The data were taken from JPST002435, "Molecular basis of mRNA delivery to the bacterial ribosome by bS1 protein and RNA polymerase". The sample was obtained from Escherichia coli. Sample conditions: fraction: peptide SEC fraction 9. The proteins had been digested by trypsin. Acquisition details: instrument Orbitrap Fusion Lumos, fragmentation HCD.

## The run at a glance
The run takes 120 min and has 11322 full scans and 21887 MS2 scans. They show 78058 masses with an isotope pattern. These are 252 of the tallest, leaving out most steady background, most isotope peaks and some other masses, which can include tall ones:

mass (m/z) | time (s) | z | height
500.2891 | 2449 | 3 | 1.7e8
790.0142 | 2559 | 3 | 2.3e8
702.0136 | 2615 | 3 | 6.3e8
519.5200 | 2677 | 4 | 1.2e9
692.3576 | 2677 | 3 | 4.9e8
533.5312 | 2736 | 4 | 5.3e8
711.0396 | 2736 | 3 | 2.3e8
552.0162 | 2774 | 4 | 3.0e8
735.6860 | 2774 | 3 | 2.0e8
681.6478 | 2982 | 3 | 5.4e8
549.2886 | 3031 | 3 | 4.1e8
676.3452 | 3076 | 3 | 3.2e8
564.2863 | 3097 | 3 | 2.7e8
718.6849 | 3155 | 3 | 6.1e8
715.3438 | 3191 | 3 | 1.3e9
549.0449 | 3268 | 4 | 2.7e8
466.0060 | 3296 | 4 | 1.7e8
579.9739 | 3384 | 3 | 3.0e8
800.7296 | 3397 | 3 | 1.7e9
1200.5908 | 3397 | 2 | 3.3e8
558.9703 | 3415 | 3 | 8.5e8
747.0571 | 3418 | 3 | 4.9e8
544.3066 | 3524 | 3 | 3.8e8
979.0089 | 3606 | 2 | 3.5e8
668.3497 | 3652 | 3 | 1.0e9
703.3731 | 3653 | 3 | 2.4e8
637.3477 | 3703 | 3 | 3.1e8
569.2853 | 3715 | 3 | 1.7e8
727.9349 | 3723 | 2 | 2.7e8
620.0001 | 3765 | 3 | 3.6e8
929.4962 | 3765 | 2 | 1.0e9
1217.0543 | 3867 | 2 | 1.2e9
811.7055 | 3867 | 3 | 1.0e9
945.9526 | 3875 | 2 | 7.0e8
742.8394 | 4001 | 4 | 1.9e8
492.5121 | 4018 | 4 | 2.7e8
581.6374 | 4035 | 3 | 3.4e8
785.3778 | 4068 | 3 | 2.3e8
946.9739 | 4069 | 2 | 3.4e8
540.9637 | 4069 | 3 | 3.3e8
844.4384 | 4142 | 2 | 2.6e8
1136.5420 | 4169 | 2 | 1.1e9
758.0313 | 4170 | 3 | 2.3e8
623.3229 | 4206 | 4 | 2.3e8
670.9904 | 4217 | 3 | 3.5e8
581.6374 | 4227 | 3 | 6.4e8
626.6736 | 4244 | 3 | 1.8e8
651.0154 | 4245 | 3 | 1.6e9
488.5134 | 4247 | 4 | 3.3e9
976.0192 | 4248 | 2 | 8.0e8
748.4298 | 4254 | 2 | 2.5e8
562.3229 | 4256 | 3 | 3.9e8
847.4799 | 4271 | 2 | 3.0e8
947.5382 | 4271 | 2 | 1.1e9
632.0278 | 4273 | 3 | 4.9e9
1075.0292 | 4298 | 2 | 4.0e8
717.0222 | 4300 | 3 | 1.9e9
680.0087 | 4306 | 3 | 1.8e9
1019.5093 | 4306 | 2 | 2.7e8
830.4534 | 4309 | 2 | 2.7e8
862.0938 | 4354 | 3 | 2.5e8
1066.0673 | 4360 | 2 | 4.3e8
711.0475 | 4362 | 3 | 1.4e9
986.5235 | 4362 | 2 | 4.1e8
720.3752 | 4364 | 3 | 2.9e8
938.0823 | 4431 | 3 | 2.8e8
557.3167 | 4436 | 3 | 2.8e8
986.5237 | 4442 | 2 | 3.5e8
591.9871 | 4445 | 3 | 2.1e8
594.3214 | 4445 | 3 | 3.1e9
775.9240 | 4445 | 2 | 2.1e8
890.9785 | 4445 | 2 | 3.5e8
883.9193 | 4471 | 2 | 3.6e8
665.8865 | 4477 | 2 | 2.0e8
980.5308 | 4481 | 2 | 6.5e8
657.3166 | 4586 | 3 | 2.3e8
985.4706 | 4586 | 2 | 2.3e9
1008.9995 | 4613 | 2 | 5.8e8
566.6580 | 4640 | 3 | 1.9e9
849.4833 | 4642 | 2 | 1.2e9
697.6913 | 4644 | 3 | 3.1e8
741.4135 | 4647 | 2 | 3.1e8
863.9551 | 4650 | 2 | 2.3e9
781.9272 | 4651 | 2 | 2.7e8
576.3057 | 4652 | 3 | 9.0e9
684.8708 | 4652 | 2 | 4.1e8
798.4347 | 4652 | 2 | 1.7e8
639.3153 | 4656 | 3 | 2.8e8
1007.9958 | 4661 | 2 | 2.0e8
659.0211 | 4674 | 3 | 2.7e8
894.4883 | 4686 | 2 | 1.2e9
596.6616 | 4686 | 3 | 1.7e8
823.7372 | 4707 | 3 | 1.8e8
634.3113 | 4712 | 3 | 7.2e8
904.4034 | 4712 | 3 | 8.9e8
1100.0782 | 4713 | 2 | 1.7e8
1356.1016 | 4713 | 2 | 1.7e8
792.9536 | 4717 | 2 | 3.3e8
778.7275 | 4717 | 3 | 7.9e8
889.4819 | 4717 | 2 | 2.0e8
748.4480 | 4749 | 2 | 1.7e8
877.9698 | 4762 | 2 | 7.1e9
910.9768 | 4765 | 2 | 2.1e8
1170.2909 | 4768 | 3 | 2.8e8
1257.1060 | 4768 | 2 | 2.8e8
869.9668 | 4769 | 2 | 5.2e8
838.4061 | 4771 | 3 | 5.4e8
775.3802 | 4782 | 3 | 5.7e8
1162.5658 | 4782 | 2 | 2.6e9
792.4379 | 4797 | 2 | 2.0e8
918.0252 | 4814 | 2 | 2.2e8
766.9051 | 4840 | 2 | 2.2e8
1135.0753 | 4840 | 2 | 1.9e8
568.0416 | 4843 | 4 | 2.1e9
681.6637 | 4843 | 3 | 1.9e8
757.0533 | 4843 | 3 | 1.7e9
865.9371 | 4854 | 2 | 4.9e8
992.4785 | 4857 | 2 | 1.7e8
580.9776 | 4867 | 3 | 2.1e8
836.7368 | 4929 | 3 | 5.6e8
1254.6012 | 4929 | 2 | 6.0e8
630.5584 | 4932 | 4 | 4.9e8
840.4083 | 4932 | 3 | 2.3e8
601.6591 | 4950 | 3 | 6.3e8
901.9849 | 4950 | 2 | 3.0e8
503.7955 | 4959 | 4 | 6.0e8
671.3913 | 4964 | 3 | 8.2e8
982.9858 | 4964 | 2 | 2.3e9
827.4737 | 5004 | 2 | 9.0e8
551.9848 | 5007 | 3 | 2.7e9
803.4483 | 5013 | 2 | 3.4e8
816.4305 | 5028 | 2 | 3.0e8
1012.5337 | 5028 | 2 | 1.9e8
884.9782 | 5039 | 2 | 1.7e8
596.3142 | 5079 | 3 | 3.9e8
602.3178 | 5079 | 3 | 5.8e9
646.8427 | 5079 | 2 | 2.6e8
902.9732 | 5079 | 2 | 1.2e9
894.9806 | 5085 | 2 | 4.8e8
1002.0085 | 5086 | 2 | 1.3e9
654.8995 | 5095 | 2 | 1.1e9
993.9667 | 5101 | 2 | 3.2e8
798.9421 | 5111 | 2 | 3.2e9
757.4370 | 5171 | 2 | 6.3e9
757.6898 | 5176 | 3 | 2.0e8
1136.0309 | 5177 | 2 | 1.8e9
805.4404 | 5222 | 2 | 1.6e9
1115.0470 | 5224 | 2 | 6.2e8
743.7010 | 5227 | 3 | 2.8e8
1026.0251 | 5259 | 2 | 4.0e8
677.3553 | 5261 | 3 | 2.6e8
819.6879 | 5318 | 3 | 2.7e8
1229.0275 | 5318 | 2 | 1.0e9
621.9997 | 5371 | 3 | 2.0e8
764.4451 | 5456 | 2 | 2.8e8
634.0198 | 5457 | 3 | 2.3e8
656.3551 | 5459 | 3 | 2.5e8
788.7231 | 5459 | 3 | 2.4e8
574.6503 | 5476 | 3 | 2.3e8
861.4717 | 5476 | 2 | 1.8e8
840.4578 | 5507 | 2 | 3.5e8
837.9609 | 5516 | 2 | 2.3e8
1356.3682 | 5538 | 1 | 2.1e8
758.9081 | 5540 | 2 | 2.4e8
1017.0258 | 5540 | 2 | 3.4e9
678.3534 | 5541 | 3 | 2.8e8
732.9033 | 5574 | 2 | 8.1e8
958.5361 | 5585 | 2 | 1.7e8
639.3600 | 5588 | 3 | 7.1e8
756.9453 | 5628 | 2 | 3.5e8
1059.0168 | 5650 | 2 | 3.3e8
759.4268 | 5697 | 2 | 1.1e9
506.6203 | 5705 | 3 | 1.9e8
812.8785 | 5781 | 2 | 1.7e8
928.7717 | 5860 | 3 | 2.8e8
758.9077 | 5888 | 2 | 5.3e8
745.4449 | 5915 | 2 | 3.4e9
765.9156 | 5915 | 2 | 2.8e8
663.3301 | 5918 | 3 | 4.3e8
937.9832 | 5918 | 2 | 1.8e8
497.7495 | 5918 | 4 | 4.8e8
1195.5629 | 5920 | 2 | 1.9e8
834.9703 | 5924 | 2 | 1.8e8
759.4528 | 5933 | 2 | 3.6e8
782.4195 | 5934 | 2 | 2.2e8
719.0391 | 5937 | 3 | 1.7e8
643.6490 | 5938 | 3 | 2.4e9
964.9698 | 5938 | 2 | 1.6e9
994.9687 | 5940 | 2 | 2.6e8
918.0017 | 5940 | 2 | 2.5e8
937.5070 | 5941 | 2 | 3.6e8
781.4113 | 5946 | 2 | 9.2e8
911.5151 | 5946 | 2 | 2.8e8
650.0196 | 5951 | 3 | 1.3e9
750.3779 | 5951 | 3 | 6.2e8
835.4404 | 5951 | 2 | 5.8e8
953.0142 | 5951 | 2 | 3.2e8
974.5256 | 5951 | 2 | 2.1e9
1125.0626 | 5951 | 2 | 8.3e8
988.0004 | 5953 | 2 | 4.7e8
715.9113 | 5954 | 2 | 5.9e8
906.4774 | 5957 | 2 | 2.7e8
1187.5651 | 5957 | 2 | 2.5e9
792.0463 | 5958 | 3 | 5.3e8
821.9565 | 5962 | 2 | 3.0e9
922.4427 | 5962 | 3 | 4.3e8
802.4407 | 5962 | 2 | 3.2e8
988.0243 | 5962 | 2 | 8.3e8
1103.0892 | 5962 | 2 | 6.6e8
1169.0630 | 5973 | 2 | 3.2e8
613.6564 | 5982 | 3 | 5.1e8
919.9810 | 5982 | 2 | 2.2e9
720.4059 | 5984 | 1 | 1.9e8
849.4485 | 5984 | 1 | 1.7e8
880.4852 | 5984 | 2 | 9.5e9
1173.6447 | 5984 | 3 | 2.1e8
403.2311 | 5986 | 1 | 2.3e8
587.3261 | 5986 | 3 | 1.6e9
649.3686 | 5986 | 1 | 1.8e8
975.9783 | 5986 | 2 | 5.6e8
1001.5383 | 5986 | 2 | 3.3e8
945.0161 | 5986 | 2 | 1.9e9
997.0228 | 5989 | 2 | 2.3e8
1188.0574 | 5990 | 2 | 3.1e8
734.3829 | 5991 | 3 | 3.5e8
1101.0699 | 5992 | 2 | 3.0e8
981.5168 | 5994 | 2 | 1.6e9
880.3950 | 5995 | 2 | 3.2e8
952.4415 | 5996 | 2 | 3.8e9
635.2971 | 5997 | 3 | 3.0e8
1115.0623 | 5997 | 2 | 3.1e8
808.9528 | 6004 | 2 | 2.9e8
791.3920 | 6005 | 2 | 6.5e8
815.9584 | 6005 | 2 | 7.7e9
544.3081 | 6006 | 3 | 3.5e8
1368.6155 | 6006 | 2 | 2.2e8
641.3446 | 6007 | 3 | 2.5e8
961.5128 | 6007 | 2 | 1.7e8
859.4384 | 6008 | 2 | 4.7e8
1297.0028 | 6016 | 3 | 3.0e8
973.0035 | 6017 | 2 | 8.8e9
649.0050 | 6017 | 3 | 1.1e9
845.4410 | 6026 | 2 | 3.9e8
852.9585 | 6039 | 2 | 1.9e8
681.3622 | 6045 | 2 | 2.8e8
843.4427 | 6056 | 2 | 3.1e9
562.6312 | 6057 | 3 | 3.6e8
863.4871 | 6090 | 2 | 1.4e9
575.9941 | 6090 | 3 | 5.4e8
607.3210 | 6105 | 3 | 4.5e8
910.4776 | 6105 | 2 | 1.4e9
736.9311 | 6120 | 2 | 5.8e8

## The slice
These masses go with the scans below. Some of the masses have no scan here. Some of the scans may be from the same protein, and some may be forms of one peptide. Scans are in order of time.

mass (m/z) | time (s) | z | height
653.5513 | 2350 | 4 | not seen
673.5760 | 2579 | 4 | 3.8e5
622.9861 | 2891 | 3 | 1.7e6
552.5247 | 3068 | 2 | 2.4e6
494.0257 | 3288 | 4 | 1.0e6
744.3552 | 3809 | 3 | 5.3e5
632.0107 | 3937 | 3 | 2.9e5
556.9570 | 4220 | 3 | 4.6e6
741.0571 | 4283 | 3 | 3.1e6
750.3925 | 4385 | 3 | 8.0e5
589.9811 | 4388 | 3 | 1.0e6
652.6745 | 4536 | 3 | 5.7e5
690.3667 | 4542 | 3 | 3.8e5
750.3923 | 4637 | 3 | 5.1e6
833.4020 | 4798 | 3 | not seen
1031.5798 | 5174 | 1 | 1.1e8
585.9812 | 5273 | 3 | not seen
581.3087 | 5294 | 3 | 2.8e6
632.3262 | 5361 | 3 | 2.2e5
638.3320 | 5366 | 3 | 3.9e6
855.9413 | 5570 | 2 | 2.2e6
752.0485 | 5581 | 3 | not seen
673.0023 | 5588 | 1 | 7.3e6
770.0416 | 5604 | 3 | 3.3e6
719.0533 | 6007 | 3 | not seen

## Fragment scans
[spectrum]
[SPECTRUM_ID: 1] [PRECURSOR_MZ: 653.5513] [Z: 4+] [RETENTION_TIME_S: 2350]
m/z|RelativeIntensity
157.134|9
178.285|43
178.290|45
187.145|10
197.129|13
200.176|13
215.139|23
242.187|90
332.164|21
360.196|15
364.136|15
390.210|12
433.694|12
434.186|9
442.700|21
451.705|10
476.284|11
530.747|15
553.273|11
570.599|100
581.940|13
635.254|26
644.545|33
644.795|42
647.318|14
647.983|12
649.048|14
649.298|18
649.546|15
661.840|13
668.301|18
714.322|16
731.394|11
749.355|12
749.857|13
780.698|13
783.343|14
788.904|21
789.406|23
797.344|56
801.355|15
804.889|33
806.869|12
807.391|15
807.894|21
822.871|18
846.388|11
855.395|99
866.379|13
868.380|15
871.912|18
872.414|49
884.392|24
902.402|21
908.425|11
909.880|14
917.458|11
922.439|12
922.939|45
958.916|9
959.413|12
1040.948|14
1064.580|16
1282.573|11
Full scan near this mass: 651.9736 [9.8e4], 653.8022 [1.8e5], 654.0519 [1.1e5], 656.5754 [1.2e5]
Best candidate: NYHVAESTPDSKPAM(+15.99)VAEDYTNR (confidence 0.99)
Protein: Ribosomal RNA large subunit methyltransferase K/L (rlmL, P75864)
Interpreted peaks: y3 = 390.21, b8-H2O 2+ = 442.70, b8 2+ = 451.71, y4 = 553.27, y15 3+ = 570.60, b16 3+ = 581.94, precursor-H2O 4+ = 649.05, precursor-NH3 4+ = 649.30, precursor-NH3 4+ 13C = 649.55, y5 = 668.30, b6 = 714.32, b14 2+ = 749.36, b14 2+ 13C = 749.86, b7-H2O = 783.34, y6 = 797.34, b7 = 801.36, y14 2+ = 806.87, b15 2+ = 822.87, y15-H2O 2+ = 846.39, y15 2+ = 855.40, y7 = 868.38, b8-H2O = 884.39, b8 = 902.40, y11 = 1282.57

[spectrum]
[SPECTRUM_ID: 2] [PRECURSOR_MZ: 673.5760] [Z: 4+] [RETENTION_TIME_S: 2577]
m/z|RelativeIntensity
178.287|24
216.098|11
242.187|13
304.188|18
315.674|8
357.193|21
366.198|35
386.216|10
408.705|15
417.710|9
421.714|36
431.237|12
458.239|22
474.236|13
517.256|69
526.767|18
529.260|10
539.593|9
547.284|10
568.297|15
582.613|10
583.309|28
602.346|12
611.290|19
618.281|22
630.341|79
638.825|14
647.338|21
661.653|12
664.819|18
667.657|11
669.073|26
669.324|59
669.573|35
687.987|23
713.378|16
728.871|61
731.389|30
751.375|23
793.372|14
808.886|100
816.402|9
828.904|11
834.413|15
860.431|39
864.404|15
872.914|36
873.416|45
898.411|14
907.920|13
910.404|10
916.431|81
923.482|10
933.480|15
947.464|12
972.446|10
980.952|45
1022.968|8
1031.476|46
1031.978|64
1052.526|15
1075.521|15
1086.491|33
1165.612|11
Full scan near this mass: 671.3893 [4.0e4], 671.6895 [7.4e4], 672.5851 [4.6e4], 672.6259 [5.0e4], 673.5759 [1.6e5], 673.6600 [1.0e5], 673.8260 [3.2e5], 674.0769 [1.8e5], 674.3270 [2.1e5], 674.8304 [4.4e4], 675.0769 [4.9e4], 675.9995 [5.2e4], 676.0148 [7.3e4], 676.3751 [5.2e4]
Best candidate: RAASMITESQC(+57.02)YQLEQNLHQQR (confidence 0.99)
Protein: Uncharacterized HTH-type transcriptional regulator YdfH (ydfH, P0ACM3)
Interpreted peaks: SQ internal = 216.10, b6 2+ = 315.67, b7-H2O 2+ = 357.19, b7 2+ = 366.20, b4 = 386.22, b8-H2O 2+ = 421.71, y3 = 431.24, b9 2+ = 474.24, b5 = 517.26, y8 2+ = 526.77, b10-H2O 2+ = 529.26, y12 3+ = 539.59, y4 = 568.30, y9 2+ = 583.31, a6 = 602.35, y14 3+ = 611.29, b11 2+ = 618.28, b6 = 630.34, y10-NH3 2+ = 638.83, y10 2+ = 647.34, precursor-H2O 4+ = 669.07, precursor-NH3 4+ = 669.32, precursor-NH3 4+ 13C = 669.57, y16 3+ = 687.99, b7-H2O = 713.38, y11 2+ = 728.87, b7 = 731.39, y12 2+ = 808.89, b8 = 860.43, y13-NH3 2+ = 864.40, y13 2+ = 872.91, y13 2+ 13C = 873.42, y14-NH3 2+ = 907.92, y14 2+ = 916.43, y7 = 923.48, b9 = 947.46, y15-NH3 2+ = 972.45, y15 2+ = 980.95, y16-NH3 2+ = 1022.97, y16 2+ = 1031.48, y16 2+ 13C = 1031.98, y8 = 1052.53, b10 = 1075.52, y9 = 1165.61

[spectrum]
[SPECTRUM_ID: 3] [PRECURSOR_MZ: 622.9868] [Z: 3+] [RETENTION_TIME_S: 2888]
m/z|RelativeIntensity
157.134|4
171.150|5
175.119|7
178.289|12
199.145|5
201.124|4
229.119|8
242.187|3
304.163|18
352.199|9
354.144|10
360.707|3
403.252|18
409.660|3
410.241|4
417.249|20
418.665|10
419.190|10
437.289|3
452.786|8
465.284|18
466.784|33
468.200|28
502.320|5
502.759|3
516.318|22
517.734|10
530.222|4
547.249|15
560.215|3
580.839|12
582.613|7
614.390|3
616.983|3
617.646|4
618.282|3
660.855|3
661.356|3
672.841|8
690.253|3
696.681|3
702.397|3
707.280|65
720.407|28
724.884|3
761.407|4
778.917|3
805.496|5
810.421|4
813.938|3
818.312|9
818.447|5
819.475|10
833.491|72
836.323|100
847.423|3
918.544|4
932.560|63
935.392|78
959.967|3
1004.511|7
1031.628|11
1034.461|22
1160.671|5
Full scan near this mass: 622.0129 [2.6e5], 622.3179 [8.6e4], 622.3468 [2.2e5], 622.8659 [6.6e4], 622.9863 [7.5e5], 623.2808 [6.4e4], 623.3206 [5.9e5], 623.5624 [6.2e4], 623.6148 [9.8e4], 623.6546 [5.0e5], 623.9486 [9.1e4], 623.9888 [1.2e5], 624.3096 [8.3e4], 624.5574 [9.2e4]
Best candidate: ITHLPTGIVVEC(+57.02)QDER (confidence 0.99)
Protein: Peptide chain release factor 1 (prfA, P0A7I2)
Interpreted peaks: VV-CO internal = 171.15, y1 = 175.12, VV internal = 199.15, VE-CO internal = 201.12, VE internal = 229.12, y2 = 304.16, b3 = 352.20, y5 2+ = 354.14, b7 2+ = 360.71, y6-H2O 2+ = 409.66, b8 2+ = 417.25, y6 2+ = 418.67, y3 = 419.19, a4 = 437.29, b4 = 465.28, b9 2+ = 466.78, y7 2+ = 468.20, b10 2+ = 516.32, y8 2+ = 517.73, y4-NH3 = 530.22, y4 = 547.25, b11 2+ = 580.84, precursor-H2O 3+ = 616.98, b12 2+ = 660.86, b12 2+ 13C = 661.36, y5-NH3 = 690.25, b7-H2O = 702.40, y5 = 707.28, b7 = 720.41, b13 2+ = 724.88, a8 = 805.50, y6-H2O = 818.31, b8 = 833.49, y6 = 836.32, b9 = 932.56, y7 = 935.39, b10 = 1031.63, y8 = 1034.46, b11 = 1160.67

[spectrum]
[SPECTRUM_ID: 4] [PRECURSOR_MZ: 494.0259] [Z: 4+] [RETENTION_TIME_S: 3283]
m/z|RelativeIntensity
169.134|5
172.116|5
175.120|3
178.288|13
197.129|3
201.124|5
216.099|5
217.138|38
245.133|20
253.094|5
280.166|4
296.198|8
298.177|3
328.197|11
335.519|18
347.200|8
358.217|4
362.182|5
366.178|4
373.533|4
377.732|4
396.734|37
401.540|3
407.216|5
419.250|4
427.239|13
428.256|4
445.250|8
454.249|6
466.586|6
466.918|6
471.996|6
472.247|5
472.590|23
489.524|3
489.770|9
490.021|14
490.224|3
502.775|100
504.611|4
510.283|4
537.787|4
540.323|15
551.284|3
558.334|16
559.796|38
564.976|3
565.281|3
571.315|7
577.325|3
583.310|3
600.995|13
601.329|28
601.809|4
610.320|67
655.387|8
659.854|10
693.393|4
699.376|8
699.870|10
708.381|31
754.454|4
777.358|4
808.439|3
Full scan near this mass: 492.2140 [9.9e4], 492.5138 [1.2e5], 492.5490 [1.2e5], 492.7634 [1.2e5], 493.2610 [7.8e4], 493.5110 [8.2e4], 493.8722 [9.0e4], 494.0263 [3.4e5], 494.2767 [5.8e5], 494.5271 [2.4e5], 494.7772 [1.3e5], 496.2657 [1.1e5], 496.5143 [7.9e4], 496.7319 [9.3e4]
Best candidate: MILSLPVTNPDVPHAGRR (confidence 0.99)
Protein: Hydrogenase-2 operon protein HybE (hybE, Q8XBW0)
Interpreted peaks: PV-CO internal = 169.13, y1 = 175.12, PV internal = 197.13, LS internal = 201.12, TN internal = 216.10, a2 = 217.14, b2 = 245.13, SLP-H2O internal = 280.17, SLP internal = 298.18, y9 3+ = 335.52, y6 2+ = 347.20, b3 = 358.22, y10 3+ = 373.53, y7 2+ = 396.73, y11 3+ = 407.22, b4-H2O = 427.24, b4 = 445.25, y8 2+ = 454.25, y13 3+ = 472.59, precursor-H2O 4+ = 489.52, precursor-NH3 4+ = 489.77, precursor-NH3 4+ 13C = 490.02, y9 2+ = 502.78, y14 3+ = 510.28, b5-H2O = 540.32, y10-NH3 2+ = 551.28, b5 = 558.33, y10 2+ = 559.80, y11-NH3 2+ = 601.81, y11 2+ = 610.32, b6 = 655.39, y12 2+ = 659.85, y6 = 693.39, y13-H2O 2+ = 699.38, y13-NH3 2+ = 699.87, y13 2+ = 708.38, b7 = 754.45, y15 2+ = 808.44

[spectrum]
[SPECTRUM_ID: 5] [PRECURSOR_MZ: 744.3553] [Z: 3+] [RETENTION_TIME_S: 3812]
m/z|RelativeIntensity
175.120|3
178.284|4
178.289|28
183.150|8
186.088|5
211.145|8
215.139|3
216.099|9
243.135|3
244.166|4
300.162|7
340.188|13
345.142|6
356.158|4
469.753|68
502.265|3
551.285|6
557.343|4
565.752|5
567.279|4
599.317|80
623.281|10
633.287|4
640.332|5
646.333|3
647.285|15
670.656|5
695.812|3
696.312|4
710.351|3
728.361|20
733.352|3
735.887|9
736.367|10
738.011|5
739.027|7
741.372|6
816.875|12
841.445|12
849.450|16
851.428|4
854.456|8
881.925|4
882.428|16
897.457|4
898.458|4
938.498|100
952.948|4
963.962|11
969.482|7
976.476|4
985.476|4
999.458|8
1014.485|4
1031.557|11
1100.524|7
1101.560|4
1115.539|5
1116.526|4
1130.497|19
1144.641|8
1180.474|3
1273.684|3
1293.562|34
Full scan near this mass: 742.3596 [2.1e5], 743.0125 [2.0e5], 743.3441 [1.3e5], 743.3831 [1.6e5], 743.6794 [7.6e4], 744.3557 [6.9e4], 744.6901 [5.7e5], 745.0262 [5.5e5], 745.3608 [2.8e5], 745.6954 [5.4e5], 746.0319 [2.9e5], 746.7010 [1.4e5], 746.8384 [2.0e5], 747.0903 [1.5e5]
Best candidate: GQYGHVEIDMYPLEPGSNPK (confidence 0.40)
Interpreted peaks: PL-CO internal = 183.15, b2 = 186.09, PL internal = 211.15, EI-CO internal = 215.14, EI internal = 243.14, y2 = 244.17, y6 2+ = 300.16, PLE internal = 340.19, PGSN internal = 356.16, y9 2+ = 469.75, y5 = 502.27, y10 2+ = 551.29, b10 2+ = 565.75, y6 = 599.32, b11 2+ = 647.29, b12 2+ = 695.81, b12 2+ 13C = 696.31, y7-H2O = 710.35, y7 = 728.36, b14 2+ = 816.88, y8 = 841.45, y9 = 938.50, b9 = 999.46, y18-H2O 2+ = 1014.49, y10 = 1101.56, b10 = 1130.50, b11 = 1293.56

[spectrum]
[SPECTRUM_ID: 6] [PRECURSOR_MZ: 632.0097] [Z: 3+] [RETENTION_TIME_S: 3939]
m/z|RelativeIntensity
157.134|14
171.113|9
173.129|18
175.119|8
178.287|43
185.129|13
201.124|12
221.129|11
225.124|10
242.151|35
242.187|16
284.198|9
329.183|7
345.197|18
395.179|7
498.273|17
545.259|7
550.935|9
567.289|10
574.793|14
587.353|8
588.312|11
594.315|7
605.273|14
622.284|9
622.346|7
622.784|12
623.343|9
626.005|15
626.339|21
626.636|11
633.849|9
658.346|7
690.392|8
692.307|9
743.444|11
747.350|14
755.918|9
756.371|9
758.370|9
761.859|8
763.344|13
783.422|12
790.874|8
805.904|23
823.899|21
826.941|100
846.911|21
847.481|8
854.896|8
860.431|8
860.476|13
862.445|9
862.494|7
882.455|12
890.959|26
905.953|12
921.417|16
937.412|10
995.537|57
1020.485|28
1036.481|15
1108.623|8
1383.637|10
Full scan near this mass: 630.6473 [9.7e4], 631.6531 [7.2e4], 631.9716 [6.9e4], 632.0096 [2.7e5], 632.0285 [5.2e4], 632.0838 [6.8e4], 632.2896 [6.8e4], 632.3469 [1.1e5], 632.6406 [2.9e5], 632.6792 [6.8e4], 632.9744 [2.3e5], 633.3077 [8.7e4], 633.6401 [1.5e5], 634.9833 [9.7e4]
Best candidate: not identified

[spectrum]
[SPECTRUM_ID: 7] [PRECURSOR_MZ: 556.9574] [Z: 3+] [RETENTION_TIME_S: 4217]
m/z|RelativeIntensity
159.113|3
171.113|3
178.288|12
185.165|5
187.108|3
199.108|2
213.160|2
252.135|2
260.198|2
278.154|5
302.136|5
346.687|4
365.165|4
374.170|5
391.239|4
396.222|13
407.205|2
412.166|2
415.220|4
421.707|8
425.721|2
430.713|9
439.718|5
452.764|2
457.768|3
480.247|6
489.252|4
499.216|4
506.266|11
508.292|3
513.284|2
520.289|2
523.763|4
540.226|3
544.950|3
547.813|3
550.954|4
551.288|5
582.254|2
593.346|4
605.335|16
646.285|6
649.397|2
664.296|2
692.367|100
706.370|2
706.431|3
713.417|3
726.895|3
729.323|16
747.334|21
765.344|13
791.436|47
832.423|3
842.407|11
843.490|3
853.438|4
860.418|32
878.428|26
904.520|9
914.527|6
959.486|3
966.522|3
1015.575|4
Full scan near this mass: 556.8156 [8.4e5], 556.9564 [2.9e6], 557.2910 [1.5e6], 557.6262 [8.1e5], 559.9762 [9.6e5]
Best candidate: ESGKDFTLVSVDLMK (confidence 0.99)
Protein: Glutathione S-transferase GstA (gstA, P0A9D3)
Interpreted peaks: VS-CO internal = 159.11, LV-CO internal = 185.17, VS internal = 187.11, LV internal = 213.16, y2 = 278.15, SVD internal = 302.14, y6 2+ = 346.69, b7-H2O 2+ = 374.17, y3 = 391.24, y7 2+ = 396.22, SVDL internal = 415.22, b8-H2O 2+ = 430.71, b8 2+ = 439.72, y8 2+ = 452.76, b9-H2O 2+ = 480.25, b9 2+ = 489.25, b5-H2O = 499.22, y4 = 506.27, b10-H2O 2+ = 523.76, precursor-H2O 3+ = 550.95, precursor-H2O 3+ 13C = 551.29, y5 = 605.34, b6-H2O = 646.29, b6 = 664.30, y6 = 692.37, y13 2+ = 726.90, b7-H2O = 747.33, b7 = 765.34, y7 = 791.44, b8-H2O = 860.42, b8 = 878.43, y8 = 904.52, b9-H2O = 959.49

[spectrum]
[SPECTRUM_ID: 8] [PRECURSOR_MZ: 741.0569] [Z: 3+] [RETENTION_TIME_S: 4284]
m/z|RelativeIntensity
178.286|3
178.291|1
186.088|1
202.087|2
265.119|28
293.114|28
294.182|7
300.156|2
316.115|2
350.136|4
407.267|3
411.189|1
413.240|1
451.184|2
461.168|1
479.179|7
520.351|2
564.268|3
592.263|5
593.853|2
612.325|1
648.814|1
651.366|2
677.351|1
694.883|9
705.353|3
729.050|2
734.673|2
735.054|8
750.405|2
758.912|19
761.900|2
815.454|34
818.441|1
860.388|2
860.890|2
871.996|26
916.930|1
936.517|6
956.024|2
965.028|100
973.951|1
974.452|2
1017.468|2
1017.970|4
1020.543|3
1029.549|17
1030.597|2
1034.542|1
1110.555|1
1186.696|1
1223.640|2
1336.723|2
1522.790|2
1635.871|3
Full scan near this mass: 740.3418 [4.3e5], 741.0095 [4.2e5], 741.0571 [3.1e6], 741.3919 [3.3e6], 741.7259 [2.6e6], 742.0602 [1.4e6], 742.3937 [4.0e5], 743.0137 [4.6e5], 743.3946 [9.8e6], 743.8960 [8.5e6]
Best candidate: YEGEIIQSDRPGENILLFK (confidence 0.99)
Protein: Lactaldehyde dehydrogenase (aldA, P25553)
Interpreted peaks: a2 = 265.12, b2 = 293.11, y2 = 294.18, GEI internal = 300.16, EGE internal = 316.12, b3 = 350.14, y3 = 407.27, GEII internal = 413.24, a4 = 451.18, b4-H2O = 461.17, b4 = 479.18, y4 = 520.35, a5 = 564.27, b5 = 592.26, y10 2+ = 593.85, y11 2+ = 651.37, a6 = 677.35, y12 2+ = 694.88, b6 = 705.35, precursor-H2O 3+ = 735.05, y13-NH3 2+ = 750.41, y13 2+ = 758.91, y14 2+ = 815.45, y15 2+ = 872.00, y16 2+ = 936.52, y17-H2O 2+ = 956.02, y17 2+ = 965.03, y18-H2O 2+ = 1020.54, y18 2+ = 1029.55, y9 = 1030.60, y10 = 1186.70

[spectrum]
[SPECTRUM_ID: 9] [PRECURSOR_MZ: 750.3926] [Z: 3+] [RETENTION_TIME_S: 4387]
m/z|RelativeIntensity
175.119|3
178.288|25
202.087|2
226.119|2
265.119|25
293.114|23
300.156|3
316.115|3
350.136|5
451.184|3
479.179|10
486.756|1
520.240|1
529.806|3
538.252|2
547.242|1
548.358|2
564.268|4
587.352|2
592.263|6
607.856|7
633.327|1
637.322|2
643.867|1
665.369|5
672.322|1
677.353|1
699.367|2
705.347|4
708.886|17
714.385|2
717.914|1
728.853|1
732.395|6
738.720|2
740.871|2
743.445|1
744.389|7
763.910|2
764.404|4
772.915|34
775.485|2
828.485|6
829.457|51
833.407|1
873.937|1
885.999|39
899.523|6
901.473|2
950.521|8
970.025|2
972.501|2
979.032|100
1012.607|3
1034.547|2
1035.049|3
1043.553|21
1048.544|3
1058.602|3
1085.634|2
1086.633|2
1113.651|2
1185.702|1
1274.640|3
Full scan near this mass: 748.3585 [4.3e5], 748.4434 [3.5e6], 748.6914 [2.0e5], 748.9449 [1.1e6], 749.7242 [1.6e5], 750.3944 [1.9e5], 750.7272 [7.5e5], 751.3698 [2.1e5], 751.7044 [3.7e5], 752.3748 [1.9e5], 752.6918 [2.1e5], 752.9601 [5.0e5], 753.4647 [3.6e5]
Best candidate: unassigned

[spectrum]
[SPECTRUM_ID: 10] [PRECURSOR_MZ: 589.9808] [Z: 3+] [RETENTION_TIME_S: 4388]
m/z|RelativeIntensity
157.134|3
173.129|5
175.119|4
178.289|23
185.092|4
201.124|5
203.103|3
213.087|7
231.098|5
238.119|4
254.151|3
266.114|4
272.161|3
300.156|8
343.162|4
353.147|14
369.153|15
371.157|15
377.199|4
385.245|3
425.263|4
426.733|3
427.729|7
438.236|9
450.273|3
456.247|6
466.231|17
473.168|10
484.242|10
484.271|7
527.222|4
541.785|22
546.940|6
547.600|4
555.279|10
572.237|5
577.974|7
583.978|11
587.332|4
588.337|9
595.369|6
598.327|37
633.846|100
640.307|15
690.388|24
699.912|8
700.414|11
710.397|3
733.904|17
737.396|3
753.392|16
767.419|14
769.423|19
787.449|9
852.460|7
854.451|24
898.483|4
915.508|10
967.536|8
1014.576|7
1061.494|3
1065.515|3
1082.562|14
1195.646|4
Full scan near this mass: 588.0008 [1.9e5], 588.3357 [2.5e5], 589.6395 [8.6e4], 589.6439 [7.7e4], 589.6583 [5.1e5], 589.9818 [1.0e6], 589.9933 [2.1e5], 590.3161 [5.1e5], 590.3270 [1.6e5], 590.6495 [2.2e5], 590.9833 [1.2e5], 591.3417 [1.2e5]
Best candidate: ETASIALDLSGDGLHLR (confidence 0.99)
Protein: Ribosomal RNA large subunit methyltransferase K/L (rlmL, P75864)
Interpreted peaks: SI-CO internal = 173.13, y1 = 175.12, SI internal = 201.12, a2 = 203.10, b2-H2O = 213.09, b2 = 231.10, ASI-H2O internal = 254.15, ASI internal = 272.16, ALD internal = 300.16, GDGL internal = 343.16, b4-H2O = 371.16, SIAL internal = 385.25, y3 = 425.26, y8 2+ = 427.73, b5-H2O = 484.24, y9 2+ = 484.27, y10 2+ = 541.79, b6-H2O = 555.28, precursor-H2O 3+ = 583.98, y5 = 595.37, y11 2+ = 598.33, y12 2+ = 633.85, y13 2+ = 690.39, y6 = 710.40, y14 2+ = 733.90, y7 = 767.42, y15 2+ = 769.42, y8 = 854.45, y9 = 967.54, y10 = 1082.56, y11 = 1195.65

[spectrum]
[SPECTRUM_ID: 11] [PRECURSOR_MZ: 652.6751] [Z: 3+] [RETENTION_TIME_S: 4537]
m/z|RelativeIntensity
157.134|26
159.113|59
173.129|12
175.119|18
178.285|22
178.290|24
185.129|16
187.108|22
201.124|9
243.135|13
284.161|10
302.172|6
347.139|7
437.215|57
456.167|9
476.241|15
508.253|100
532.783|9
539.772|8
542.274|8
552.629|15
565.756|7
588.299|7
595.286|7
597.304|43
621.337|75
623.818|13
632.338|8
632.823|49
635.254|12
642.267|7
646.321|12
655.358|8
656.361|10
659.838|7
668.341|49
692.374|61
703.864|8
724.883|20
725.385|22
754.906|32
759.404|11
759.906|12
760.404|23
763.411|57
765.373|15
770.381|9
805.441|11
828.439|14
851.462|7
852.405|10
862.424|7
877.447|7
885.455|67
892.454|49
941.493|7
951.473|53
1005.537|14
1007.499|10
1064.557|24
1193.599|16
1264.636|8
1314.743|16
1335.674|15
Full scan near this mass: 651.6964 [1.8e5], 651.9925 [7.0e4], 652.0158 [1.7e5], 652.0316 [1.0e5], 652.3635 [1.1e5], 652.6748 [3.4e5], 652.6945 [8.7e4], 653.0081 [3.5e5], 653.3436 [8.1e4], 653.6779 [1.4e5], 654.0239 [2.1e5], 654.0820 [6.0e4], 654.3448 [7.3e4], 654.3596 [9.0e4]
Best candidate: SVC(+57.02)SAHPLVIEAALAFDR (confidence 0.99)
Protein: D-tagatose-1,6-bisphosphate aldolase subunit GatZ (gatZ, P0C8J8)
Interpreted peaks: AL-CO internal = 157.13, a2 = 159.11, y1 = 175.12, AL internal = 185.13, b2 = 187.11, IE internal = 243.14, b3 = 347.14, y3 = 437.22, C(+57.02)SAH internal = 456.17, b9 2+ = 476.24, y4 = 508.25, b10 2+ = 532.78, b11-H2O 2+ = 588.30, b11 2+ = 597.30, y5 = 621.34, b12-H2O 2+ = 623.82, b12 2+ = 632.82, b6 = 642.27, b13 2+ = 668.34, y6 = 692.37, b14 2+ = 724.88, b14 2+ 13C = 725.39, b15 2+ = 760.40, y7 = 763.41, y15 2+ = 805.44, b8 = 852.41, y16 2+ = 885.46, y8 = 892.45, b9 = 951.47, y9 = 1005.54, b10 = 1064.56, b11 = 1193.60, b12 = 1264.64, y12 = 1314.74, b13 = 1335.67

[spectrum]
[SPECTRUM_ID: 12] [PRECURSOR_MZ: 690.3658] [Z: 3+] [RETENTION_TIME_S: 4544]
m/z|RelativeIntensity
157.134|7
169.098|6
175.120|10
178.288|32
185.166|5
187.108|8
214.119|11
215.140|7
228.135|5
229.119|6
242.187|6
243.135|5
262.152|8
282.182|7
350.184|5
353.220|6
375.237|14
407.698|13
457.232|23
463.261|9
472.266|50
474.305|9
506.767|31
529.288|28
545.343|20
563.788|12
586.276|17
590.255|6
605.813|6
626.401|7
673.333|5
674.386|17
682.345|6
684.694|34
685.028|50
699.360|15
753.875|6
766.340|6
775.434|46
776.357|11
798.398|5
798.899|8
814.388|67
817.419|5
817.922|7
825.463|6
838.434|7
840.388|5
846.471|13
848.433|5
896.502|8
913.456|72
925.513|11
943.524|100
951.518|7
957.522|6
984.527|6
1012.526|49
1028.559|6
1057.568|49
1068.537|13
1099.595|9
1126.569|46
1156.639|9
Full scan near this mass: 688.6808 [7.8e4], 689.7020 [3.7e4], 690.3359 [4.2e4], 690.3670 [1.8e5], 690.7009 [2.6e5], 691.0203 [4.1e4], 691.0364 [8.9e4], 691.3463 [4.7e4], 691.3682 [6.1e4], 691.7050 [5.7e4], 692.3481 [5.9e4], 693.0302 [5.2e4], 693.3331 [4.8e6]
Best candidate: RGDAWIDVVNPATEAVISR (confidence 0.99)
Protein: Lactaldehyde dehydrogenase (aldA, P25553)
Interpreted peaks: PA internal = 169.10, y1 = 175.12, VN internal = 214.12, ID internal = 229.12, y2 = 262.15, b6 2+ = 350.18, y3 = 375.24, b7 2+ = 407.70, b8 2+ = 457.23, y9-H2O 2+ = 463.26, y9 2+ = 472.27, y4 = 474.31, b9 2+ = 506.77, y10 2+ = 529.29, y5 = 545.34, b10 2+ = 563.79, b5 = 586.28, y6 = 674.39, precursor-NH3 3+ = 684.69, precursor-NH3 3+ 13C = 685.03, b6 = 699.36, b14-H2O 2+ = 753.88, y7 = 775.43, b15 2+ = 798.40, b15 2+ 13C = 798.90, b7 = 814.39, y8 = 846.47, b8 = 913.46, y9-H2O = 925.51, y9 = 943.52, a9 = 984.53, b9 = 1012.53, y10 = 1057.57, b10 = 1126.57, y11 = 1156.64

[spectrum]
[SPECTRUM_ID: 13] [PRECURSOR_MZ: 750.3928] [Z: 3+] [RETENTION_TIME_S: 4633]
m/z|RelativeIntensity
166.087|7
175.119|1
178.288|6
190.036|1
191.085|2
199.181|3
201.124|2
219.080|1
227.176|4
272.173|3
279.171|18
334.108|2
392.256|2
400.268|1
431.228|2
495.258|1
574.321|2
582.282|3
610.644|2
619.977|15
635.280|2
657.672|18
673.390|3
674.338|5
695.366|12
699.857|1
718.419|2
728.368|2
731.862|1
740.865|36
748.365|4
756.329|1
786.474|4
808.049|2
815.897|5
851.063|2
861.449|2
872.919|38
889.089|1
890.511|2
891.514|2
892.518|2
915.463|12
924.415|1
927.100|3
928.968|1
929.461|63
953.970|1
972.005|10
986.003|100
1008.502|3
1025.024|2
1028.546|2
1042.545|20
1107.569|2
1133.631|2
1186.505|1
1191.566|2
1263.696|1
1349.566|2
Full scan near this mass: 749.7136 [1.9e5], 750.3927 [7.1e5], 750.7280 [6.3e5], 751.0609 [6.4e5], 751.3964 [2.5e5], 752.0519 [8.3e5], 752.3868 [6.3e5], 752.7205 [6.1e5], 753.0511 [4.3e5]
Best candidate: RYEGEIIQSDRPGENILLF (confidence 0.99)
Protein: Lactaldehyde dehydrogenase (aldA, P25553)
Interpreted peaks: y1 = 166.09, II-CO internal = 199.18, II internal = 227.18, y2 = 279.17, y3 = 392.26, b7 2+ = 431.23, b8 2+ = 495.26, b5 = 635.28, b11 2+ = 674.34, b6 = 748.37, b14 2+ = 815.90, b7 = 861.45, b15 2+ = 872.92, b16 2+ = 929.46, b17 2+ = 986.00, b18 2+ = 1042.55, b10 = 1191.57

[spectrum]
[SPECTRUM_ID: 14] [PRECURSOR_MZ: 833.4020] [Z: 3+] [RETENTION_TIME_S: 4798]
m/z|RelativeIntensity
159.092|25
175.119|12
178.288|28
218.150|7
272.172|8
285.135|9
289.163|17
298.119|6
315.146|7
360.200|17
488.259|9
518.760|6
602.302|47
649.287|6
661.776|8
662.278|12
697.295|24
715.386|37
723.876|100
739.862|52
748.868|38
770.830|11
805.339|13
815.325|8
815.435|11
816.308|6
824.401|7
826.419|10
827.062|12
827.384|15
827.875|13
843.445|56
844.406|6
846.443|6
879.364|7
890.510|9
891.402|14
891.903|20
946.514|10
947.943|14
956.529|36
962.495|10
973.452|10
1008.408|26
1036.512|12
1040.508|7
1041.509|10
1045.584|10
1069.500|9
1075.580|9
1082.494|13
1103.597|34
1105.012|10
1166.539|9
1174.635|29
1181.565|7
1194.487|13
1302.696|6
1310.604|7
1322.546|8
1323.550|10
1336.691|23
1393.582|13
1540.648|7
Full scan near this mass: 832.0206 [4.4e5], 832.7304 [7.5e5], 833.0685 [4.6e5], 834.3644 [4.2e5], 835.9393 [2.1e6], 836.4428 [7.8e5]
Best candidate: FHATYSGDEWQAFLQLNQANR picked at isotope +2 (confidence 0.99)
Protein: Aminodeoxychorismate synthase component 1 (pabB, P05041)
Interpreted peaks: imm. W = 159.09, y1 = 175.12, b2 = 285.14, y2 = 289.16, WQ internal = 315.15, y3 = 360.20, y4 = 488.26, y5 = 602.30, b11 2+ = 661.78, b11 2+ 13C = 662.28, b12 2+ = 697.30, y6 = 715.39, b13 2+ = 770.83, y7-NH3 = 826.42, precursor-NH3 3+ = 827.06, y7 = 843.45, b8 = 879.36, b15 2+ = 891.40, b15 2+ 13C = 891.90, b16 2+ = 947.94, y8 = 956.53, b9 = 1008.41, y9 = 1103.60, y20-NH3 2+ = 1166.54, y10 = 1174.64, b10 = 1194.49, y11 = 1302.70, b11 = 1322.55, b11 13C = 1323.55, b12 = 1393.58, b13 = 1540.65

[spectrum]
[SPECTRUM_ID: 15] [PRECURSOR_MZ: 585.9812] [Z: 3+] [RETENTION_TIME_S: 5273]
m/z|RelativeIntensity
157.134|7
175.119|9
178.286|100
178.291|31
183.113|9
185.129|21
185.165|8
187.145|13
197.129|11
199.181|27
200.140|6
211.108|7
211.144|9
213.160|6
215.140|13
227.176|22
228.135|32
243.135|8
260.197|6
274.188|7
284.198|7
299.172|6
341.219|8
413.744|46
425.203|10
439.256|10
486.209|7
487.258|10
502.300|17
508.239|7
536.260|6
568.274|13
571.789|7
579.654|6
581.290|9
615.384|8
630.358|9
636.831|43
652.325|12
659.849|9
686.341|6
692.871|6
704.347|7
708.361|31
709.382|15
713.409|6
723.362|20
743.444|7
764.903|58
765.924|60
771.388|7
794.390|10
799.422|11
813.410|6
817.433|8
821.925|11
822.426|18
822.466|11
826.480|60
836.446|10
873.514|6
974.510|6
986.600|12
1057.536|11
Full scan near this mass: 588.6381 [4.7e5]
Best candidate: LNLE(+14.02)GLEHIAAFMQR (confidence 0.85)
Protein: Glutathione S-transferase GstA (gstA, P0A9D3)
Interpreted peaks: y1 = 175.12, a2 = 200.14, b2-NH3 = 211.11, b2 = 228.14, b3 = 341.22, y8 2+ = 487.26, y4 = 581.29, y11 2+ = 636.83, y5 = 652.33, y12 2+ = 708.36, y6 = 723.36, y13 2+ = 764.90, y14-NH3 2+ = 813.41, y14 2+ = 821.93, y14 2+ 13C = 822.43, y7 = 836.45

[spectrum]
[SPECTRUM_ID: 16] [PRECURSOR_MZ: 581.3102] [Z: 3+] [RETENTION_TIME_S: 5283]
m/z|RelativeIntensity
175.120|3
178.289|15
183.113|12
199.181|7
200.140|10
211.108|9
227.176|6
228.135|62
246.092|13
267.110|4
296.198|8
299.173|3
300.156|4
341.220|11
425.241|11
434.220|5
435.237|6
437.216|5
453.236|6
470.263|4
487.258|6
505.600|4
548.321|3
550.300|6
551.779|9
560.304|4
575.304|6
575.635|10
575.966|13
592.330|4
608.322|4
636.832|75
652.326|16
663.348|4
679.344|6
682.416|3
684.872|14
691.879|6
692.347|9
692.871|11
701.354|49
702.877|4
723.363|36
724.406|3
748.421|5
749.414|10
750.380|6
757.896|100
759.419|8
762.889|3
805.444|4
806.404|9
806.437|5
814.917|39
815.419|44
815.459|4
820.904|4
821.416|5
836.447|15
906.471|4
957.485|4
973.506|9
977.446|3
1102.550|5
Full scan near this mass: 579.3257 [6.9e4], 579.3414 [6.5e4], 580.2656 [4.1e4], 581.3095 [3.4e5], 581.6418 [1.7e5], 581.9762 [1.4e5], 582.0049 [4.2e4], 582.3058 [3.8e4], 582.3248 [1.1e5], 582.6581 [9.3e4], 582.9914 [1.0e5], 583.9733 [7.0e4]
Compared with scan 15, this peptide measures about 14.01 Da lighter. Recurring here: that scan's b2, b3, y1, y5, y6, y7, y8 2+ and y11 2+. Shifted by that mass, divided by the ion's charge: that scan's y12 2+ to 701.35, y13 2+ to 757.90, y14 2+ to 814.92.
Best candidate: LNLEGLEHIAAFMQR (confidence 0.99)
Protein: Glutathione S-transferase GstA (gstA, P0A9D3)
Interpreted peaks: y1 = 175.12, a2 = 200.14, b2-NH3 = 211.11, b2 = 228.14, EH internal = 267.11, LEG internal = 300.16, b3 = 341.22, y3 = 434.22, GLEH internal = 437.22, b4-NH3 = 453.24, b4 = 470.26, y8 2+ = 487.26, y13 3+ = 505.60, y9 2+ = 551.78, precursor-H2O 3+ = 575.30, precursor-NH3 3+ = 575.64, precursor-NH3 3+ 13C = 575.97, y10 2+ = 608.32, y11 2+ = 636.83, y5 = 652.33, y12-H2O 2+ = 692.35, y12 2+ = 701.35, y6 = 723.36, y13 2+ = 757.90, y14-NH3 2+ = 806.40, y14 2+ = 814.92, y14 2+ 13C = 815.42, y7 = 836.45, b8 = 906.47, y8 = 973.51, y9 = 1102.55

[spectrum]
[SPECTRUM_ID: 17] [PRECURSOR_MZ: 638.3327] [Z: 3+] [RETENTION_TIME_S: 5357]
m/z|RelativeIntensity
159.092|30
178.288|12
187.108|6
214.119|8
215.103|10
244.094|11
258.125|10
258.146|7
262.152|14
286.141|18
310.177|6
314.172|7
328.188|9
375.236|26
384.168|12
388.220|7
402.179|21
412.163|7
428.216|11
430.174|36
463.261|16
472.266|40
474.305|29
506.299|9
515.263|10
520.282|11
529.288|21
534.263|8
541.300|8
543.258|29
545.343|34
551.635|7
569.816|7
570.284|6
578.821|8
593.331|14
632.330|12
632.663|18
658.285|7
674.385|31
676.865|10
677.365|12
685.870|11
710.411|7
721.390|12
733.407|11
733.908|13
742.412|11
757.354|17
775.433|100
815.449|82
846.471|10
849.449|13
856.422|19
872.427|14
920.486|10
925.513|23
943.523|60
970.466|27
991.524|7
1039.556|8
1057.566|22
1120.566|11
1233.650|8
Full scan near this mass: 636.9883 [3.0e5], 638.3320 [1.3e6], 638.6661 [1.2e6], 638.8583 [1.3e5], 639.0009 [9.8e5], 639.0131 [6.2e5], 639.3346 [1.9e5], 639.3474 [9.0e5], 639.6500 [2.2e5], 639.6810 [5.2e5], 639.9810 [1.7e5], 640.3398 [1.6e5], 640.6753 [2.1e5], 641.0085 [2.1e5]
Compared with scan 12, the neutral mass is about 156.10 Da lighter. Recurring here: scan 12's y5, y6, y7, y8, y9, y9 2+, y10 and y10 2+. Shifted by that mass: that scan's b5 to 430.17 (b4 here), b6 to 543.26 (b5 here), b7 to 658.29 (b6 here), b8 to 757.35 (b7 here), b9 to 856.42 (b8 here).
Best candidate: GDAWIDVVNPATEAVISR (confidence 0.99)
Protein: Lactaldehyde dehydrogenase (aldA, P25553)
Interpreted peaks: imm. W = 159.09, DV-CO internal = 187.11, VN internal = 214.12, DV internal = 215.10, b3 = 244.09, AW internal = 258.13, y2 = 262.15, DVV internal = 314.17, IDV internal = 328.19, y3 = 375.24, y7 2+ = 388.22, a4 = 402.18, b4-H2O = 412.16, DVVN internal = 428.22, b4 = 430.17, y9-H2O 2+ = 463.26, y9 2+ = 472.27, y4 = 474.31, a5 = 515.26, y10-H2O 2+ = 520.28, y10 2+ = 529.29, b5 = 543.26, y5 = 545.34, y11-H2O 2+ = 569.82, y11 2+ = 578.82, precursor-H2O 3+ = 632.33, precursor-NH3 3+ = 632.66, b6 = 658.29, y6 = 674.39, y13-H2O 2+ = 676.87, y13-H2O 2+ 13C = 677.37, y13 2+ = 685.87, y14-H2O 2+ = 733.41, y14-H2O 2+ 13C = 733.91, y14 2+ = 742.41, b7 = 757.35, y7 = 775.43, y8 = 846.47, b8 = 856.42, y9-H2O = 925.51, y9 = 943.52, b9 = 970.47, y10-H2O = 1039.56, y10 = 1057.57
Apparently also in the isolation window: DGIPLSVIEAAQQSPVYK/3 at m/z 639.01, with b3 = 286.14, y2 = 310.18, y4 = 506.30, y5 = 593.33, y6 = 721.39, y7 = 849.45, y8 = 920.49, y9 = 991.52, y10 = 1120.57, y11 = 1233.65

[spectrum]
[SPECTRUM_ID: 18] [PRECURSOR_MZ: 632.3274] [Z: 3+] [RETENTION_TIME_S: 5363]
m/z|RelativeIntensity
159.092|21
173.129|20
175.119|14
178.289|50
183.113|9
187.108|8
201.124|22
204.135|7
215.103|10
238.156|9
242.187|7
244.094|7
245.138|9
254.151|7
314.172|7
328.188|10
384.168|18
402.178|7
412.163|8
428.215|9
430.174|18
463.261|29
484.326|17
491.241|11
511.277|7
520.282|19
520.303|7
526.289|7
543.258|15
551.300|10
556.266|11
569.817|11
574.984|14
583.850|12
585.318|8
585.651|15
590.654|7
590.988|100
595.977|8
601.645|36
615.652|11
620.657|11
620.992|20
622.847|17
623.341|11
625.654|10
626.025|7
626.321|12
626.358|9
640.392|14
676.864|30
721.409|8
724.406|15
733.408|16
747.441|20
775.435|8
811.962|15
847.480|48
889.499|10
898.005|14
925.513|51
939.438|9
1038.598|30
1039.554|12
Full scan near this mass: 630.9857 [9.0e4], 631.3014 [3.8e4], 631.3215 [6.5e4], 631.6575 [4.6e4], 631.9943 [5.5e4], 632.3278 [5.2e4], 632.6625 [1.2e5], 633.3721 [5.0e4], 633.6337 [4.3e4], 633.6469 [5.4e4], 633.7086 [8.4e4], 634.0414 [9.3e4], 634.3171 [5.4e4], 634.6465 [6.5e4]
Best candidate: GDAWIDVVNPAT(-18.01)EAVISR (confidence 0.10) or GDAWIDVVNPATEAVIS(-18.01)R (confidence 0.10) or GDAWIDVVNPATE(-18.01)AVISR (confidence 0.05)
Protein: Lactaldehyde dehydrogenase (aldA, P25553), if the peptide is right
Interpreted peaks (top candidate): imm. W = 159.09, y1 = 175.12, b3 = 244.09, DVV internal = 314.17, IDV internal = 328.19, a4 = 402.18, b4-H2O = 412.16, DVVN internal = 428.22, b4 = 430.17, y9 2+ = 463.26, y10-H2O 2+ = 511.28, y10 2+ = 520.28, b5 = 543.26, y15 3+ = 551.30, y11 2+ = 569.82, precursor-H2O 3+ = 626.32, y13 2+ = 676.86, y14-H2O 2+ = 724.41, y14 2+ = 733.41, y9 = 925.51, y10 = 1039.55

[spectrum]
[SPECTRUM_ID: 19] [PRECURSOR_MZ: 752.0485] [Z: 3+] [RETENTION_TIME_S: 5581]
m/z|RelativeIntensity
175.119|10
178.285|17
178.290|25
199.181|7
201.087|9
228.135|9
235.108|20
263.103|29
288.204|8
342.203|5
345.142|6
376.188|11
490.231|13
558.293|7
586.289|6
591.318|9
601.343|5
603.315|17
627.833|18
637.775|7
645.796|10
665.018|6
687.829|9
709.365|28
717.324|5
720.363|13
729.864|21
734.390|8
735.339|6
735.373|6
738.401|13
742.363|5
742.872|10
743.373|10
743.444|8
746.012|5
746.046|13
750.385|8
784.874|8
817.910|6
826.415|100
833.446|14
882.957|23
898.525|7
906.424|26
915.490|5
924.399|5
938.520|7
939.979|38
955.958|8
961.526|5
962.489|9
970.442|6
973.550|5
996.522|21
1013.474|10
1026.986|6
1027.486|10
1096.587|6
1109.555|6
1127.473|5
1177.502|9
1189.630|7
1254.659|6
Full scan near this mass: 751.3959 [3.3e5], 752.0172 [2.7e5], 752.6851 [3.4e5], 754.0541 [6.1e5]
Best candidate: DFLNLFSYTGSATVHAGLGGAR (confidence 0.99)
Protein: Ribosomal RNA large subunit methyltransferase K/L (rlmL, P75864)
Interpreted peaks: y1 = 175.12, LN internal = 228.14, a2 = 235.11, b2 = 263.10, b3 = 376.19, b4 = 490.23, b5-NH3 = 586.29, y7 = 601.34, b5 = 603.32, y14 2+ = 627.83, y15 2+ = 709.37, y8 = 738.40, precursor-H2O 3+ = 746.05, b6 = 750.39, y17 2+ = 826.42, y18 2+ = 882.96, y10 = 938.52, y19 2+ = 939.98, y20 2+ = 996.52, y12 = 1096.59, y14 = 1254.66

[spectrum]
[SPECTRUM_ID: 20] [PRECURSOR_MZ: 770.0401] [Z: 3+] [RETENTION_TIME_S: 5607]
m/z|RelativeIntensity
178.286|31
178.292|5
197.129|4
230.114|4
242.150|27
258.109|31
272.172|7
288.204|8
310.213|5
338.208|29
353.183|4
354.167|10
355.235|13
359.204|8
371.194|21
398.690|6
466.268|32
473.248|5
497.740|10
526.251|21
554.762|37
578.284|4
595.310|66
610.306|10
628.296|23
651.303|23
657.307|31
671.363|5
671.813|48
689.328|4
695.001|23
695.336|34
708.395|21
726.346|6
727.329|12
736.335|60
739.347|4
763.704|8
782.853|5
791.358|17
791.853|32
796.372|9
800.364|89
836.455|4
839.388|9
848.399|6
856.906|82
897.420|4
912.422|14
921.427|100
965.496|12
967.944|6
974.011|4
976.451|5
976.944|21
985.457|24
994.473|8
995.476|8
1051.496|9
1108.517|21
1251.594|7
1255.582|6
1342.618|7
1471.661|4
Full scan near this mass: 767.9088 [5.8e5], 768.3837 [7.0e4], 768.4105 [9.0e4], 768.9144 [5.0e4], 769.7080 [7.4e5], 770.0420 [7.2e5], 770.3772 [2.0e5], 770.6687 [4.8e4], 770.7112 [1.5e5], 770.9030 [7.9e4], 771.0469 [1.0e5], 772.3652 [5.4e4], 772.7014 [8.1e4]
Best candidate: not identified

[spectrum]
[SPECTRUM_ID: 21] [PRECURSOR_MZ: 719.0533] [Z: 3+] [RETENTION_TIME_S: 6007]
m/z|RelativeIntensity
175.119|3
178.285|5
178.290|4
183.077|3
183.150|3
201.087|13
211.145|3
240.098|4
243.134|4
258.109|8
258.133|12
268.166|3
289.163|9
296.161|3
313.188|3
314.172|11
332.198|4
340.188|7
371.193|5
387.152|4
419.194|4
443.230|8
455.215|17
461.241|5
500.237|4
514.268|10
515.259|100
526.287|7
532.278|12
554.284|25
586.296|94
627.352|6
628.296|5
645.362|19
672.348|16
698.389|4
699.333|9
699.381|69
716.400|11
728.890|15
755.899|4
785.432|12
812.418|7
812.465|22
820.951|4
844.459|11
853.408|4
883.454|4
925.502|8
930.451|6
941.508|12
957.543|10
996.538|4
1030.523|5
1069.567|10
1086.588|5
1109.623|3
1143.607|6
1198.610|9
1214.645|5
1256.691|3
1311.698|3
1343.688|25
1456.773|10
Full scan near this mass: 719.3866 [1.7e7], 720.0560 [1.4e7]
Best candidate: EAIFALAQIEQELIAPENR (confidence 0.99)
Protein: D-tagatose-1,6-bisphosphate aldolase subunit GatZ (gatZ, P0C8J8)
Interpreted peaks: y1 = 175.12, b2-H2O = 183.08, b2 = 201.09, EQ-H2O internal = 240.10, IE internal = 243.13, EQ internal = 258.11, y4 2+ = 258.13, y2 = 289.16, b3-H2O = 296.16, LAQ internal = 313.19, b3 = 314.17, AIF internal = 332.20, QIE internal = 371.19, EQE internal = 387.15, b4-H2O = 443.23, b4 = 461.24, IEQE internal = 500.24, b5-H2O = 514.27, y4 = 515.26, y9-H2O 2+ = 526.29, b5 = 532.28, y5 = 586.30, b6-H2O = 627.35, b6 = 645.36, b7-H2O = 698.39, y6 = 699.38, b7 = 716.40, y13 2+ = 755.90, y7 = 812.47, b8 = 844.46, y8 = 941.51, b9 = 957.54, y9 = 1069.57, b10 = 1086.59, y10 = 1198.61, b11 = 1214.65, y11 = 1311.70, b12 = 1343.69, b13 = 1456.77

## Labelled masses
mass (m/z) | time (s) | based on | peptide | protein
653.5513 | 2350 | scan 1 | NYHVAESTPDSKPAM(+15.99)VAEDYTNR | rlmL
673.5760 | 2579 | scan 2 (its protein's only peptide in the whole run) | RAASMITESQC(+57.02)YQLEQNLHQQR | ydfH (rests on one peptide)
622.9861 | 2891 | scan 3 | ITHLPTGIVVEC(+57.02)QDER | prfA
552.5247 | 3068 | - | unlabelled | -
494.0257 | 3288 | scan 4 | MILSLPVTNPDVPHAGRR | hybE
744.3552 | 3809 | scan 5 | GQYGHVEIDMYPLEPGSNPK (only a guess) | -
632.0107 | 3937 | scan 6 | unlabelled | -
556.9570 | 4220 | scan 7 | ESGKDFTLVSVDLMK | gstA
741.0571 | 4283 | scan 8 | YEGEIIQSDRPGENILLFK | aldA
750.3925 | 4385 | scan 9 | unlabelled | -
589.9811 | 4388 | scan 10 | ETASIALDLSGDGLHLR | rlmL
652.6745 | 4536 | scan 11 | SVC(+57.02)SAHPLVIEAALAFDR | gatZ
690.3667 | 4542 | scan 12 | RGDAWIDVVNPATEAVISR | aldA
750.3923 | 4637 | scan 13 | RYEGEIIQSDRPGENILLF | aldA
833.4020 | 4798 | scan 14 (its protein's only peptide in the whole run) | FHATYSGDEWQAFLQLNQANR picked at isotope +2 | pabB (rests on one peptide)
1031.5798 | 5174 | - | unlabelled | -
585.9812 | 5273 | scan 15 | LNLE(+14.02)GLEHIAAFMQR | gstA
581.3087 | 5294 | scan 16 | LNLEGLEHIAAFMQR | gstA
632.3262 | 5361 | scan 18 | GDAWIDVVNPAT(-18.01)EAVISR (only a guess) | aldA, if the peptide is right
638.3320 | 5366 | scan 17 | GDAWIDVVNPATEAVISR | aldA
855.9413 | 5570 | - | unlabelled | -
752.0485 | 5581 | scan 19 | DFLNLFSYTGSATVHAGLGGAR | rlmL
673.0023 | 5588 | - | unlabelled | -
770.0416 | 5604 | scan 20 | unlabelled | -
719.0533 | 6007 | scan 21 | EAIFALAQIEQELIAPENR | gatZ

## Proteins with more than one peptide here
- Scans 1, 10 and 19: 3 peptides of Ribosomal RNA large subunit methyltransferase K/L (rlmL, P75864). These scans cover residues 146-162, 376-398 and 541-562 of its 702 residues.
- Scans 7, 15 and 16: 2 peptides of Glutathione S-transferase GstA (gstA, P0A9D3). These scans cover residues 20-34 and 170-184 of its 201 residues.
- Scans 8, 12, 13 and 17: 4 peptides of Lactaldehyde dehydrogenase (aldA, P25553). These scans cover residues 19-37 and 121-140 of its 479 residues. Scan 18 may belong here too.
- Scans 11 and 21: 2 peptides of D-tagatose-1,6-bisphosphate aldolase subunit GatZ (gatZ, P0C8J8). These scans cover residues 18-35 and 290-308 of its 420 residues.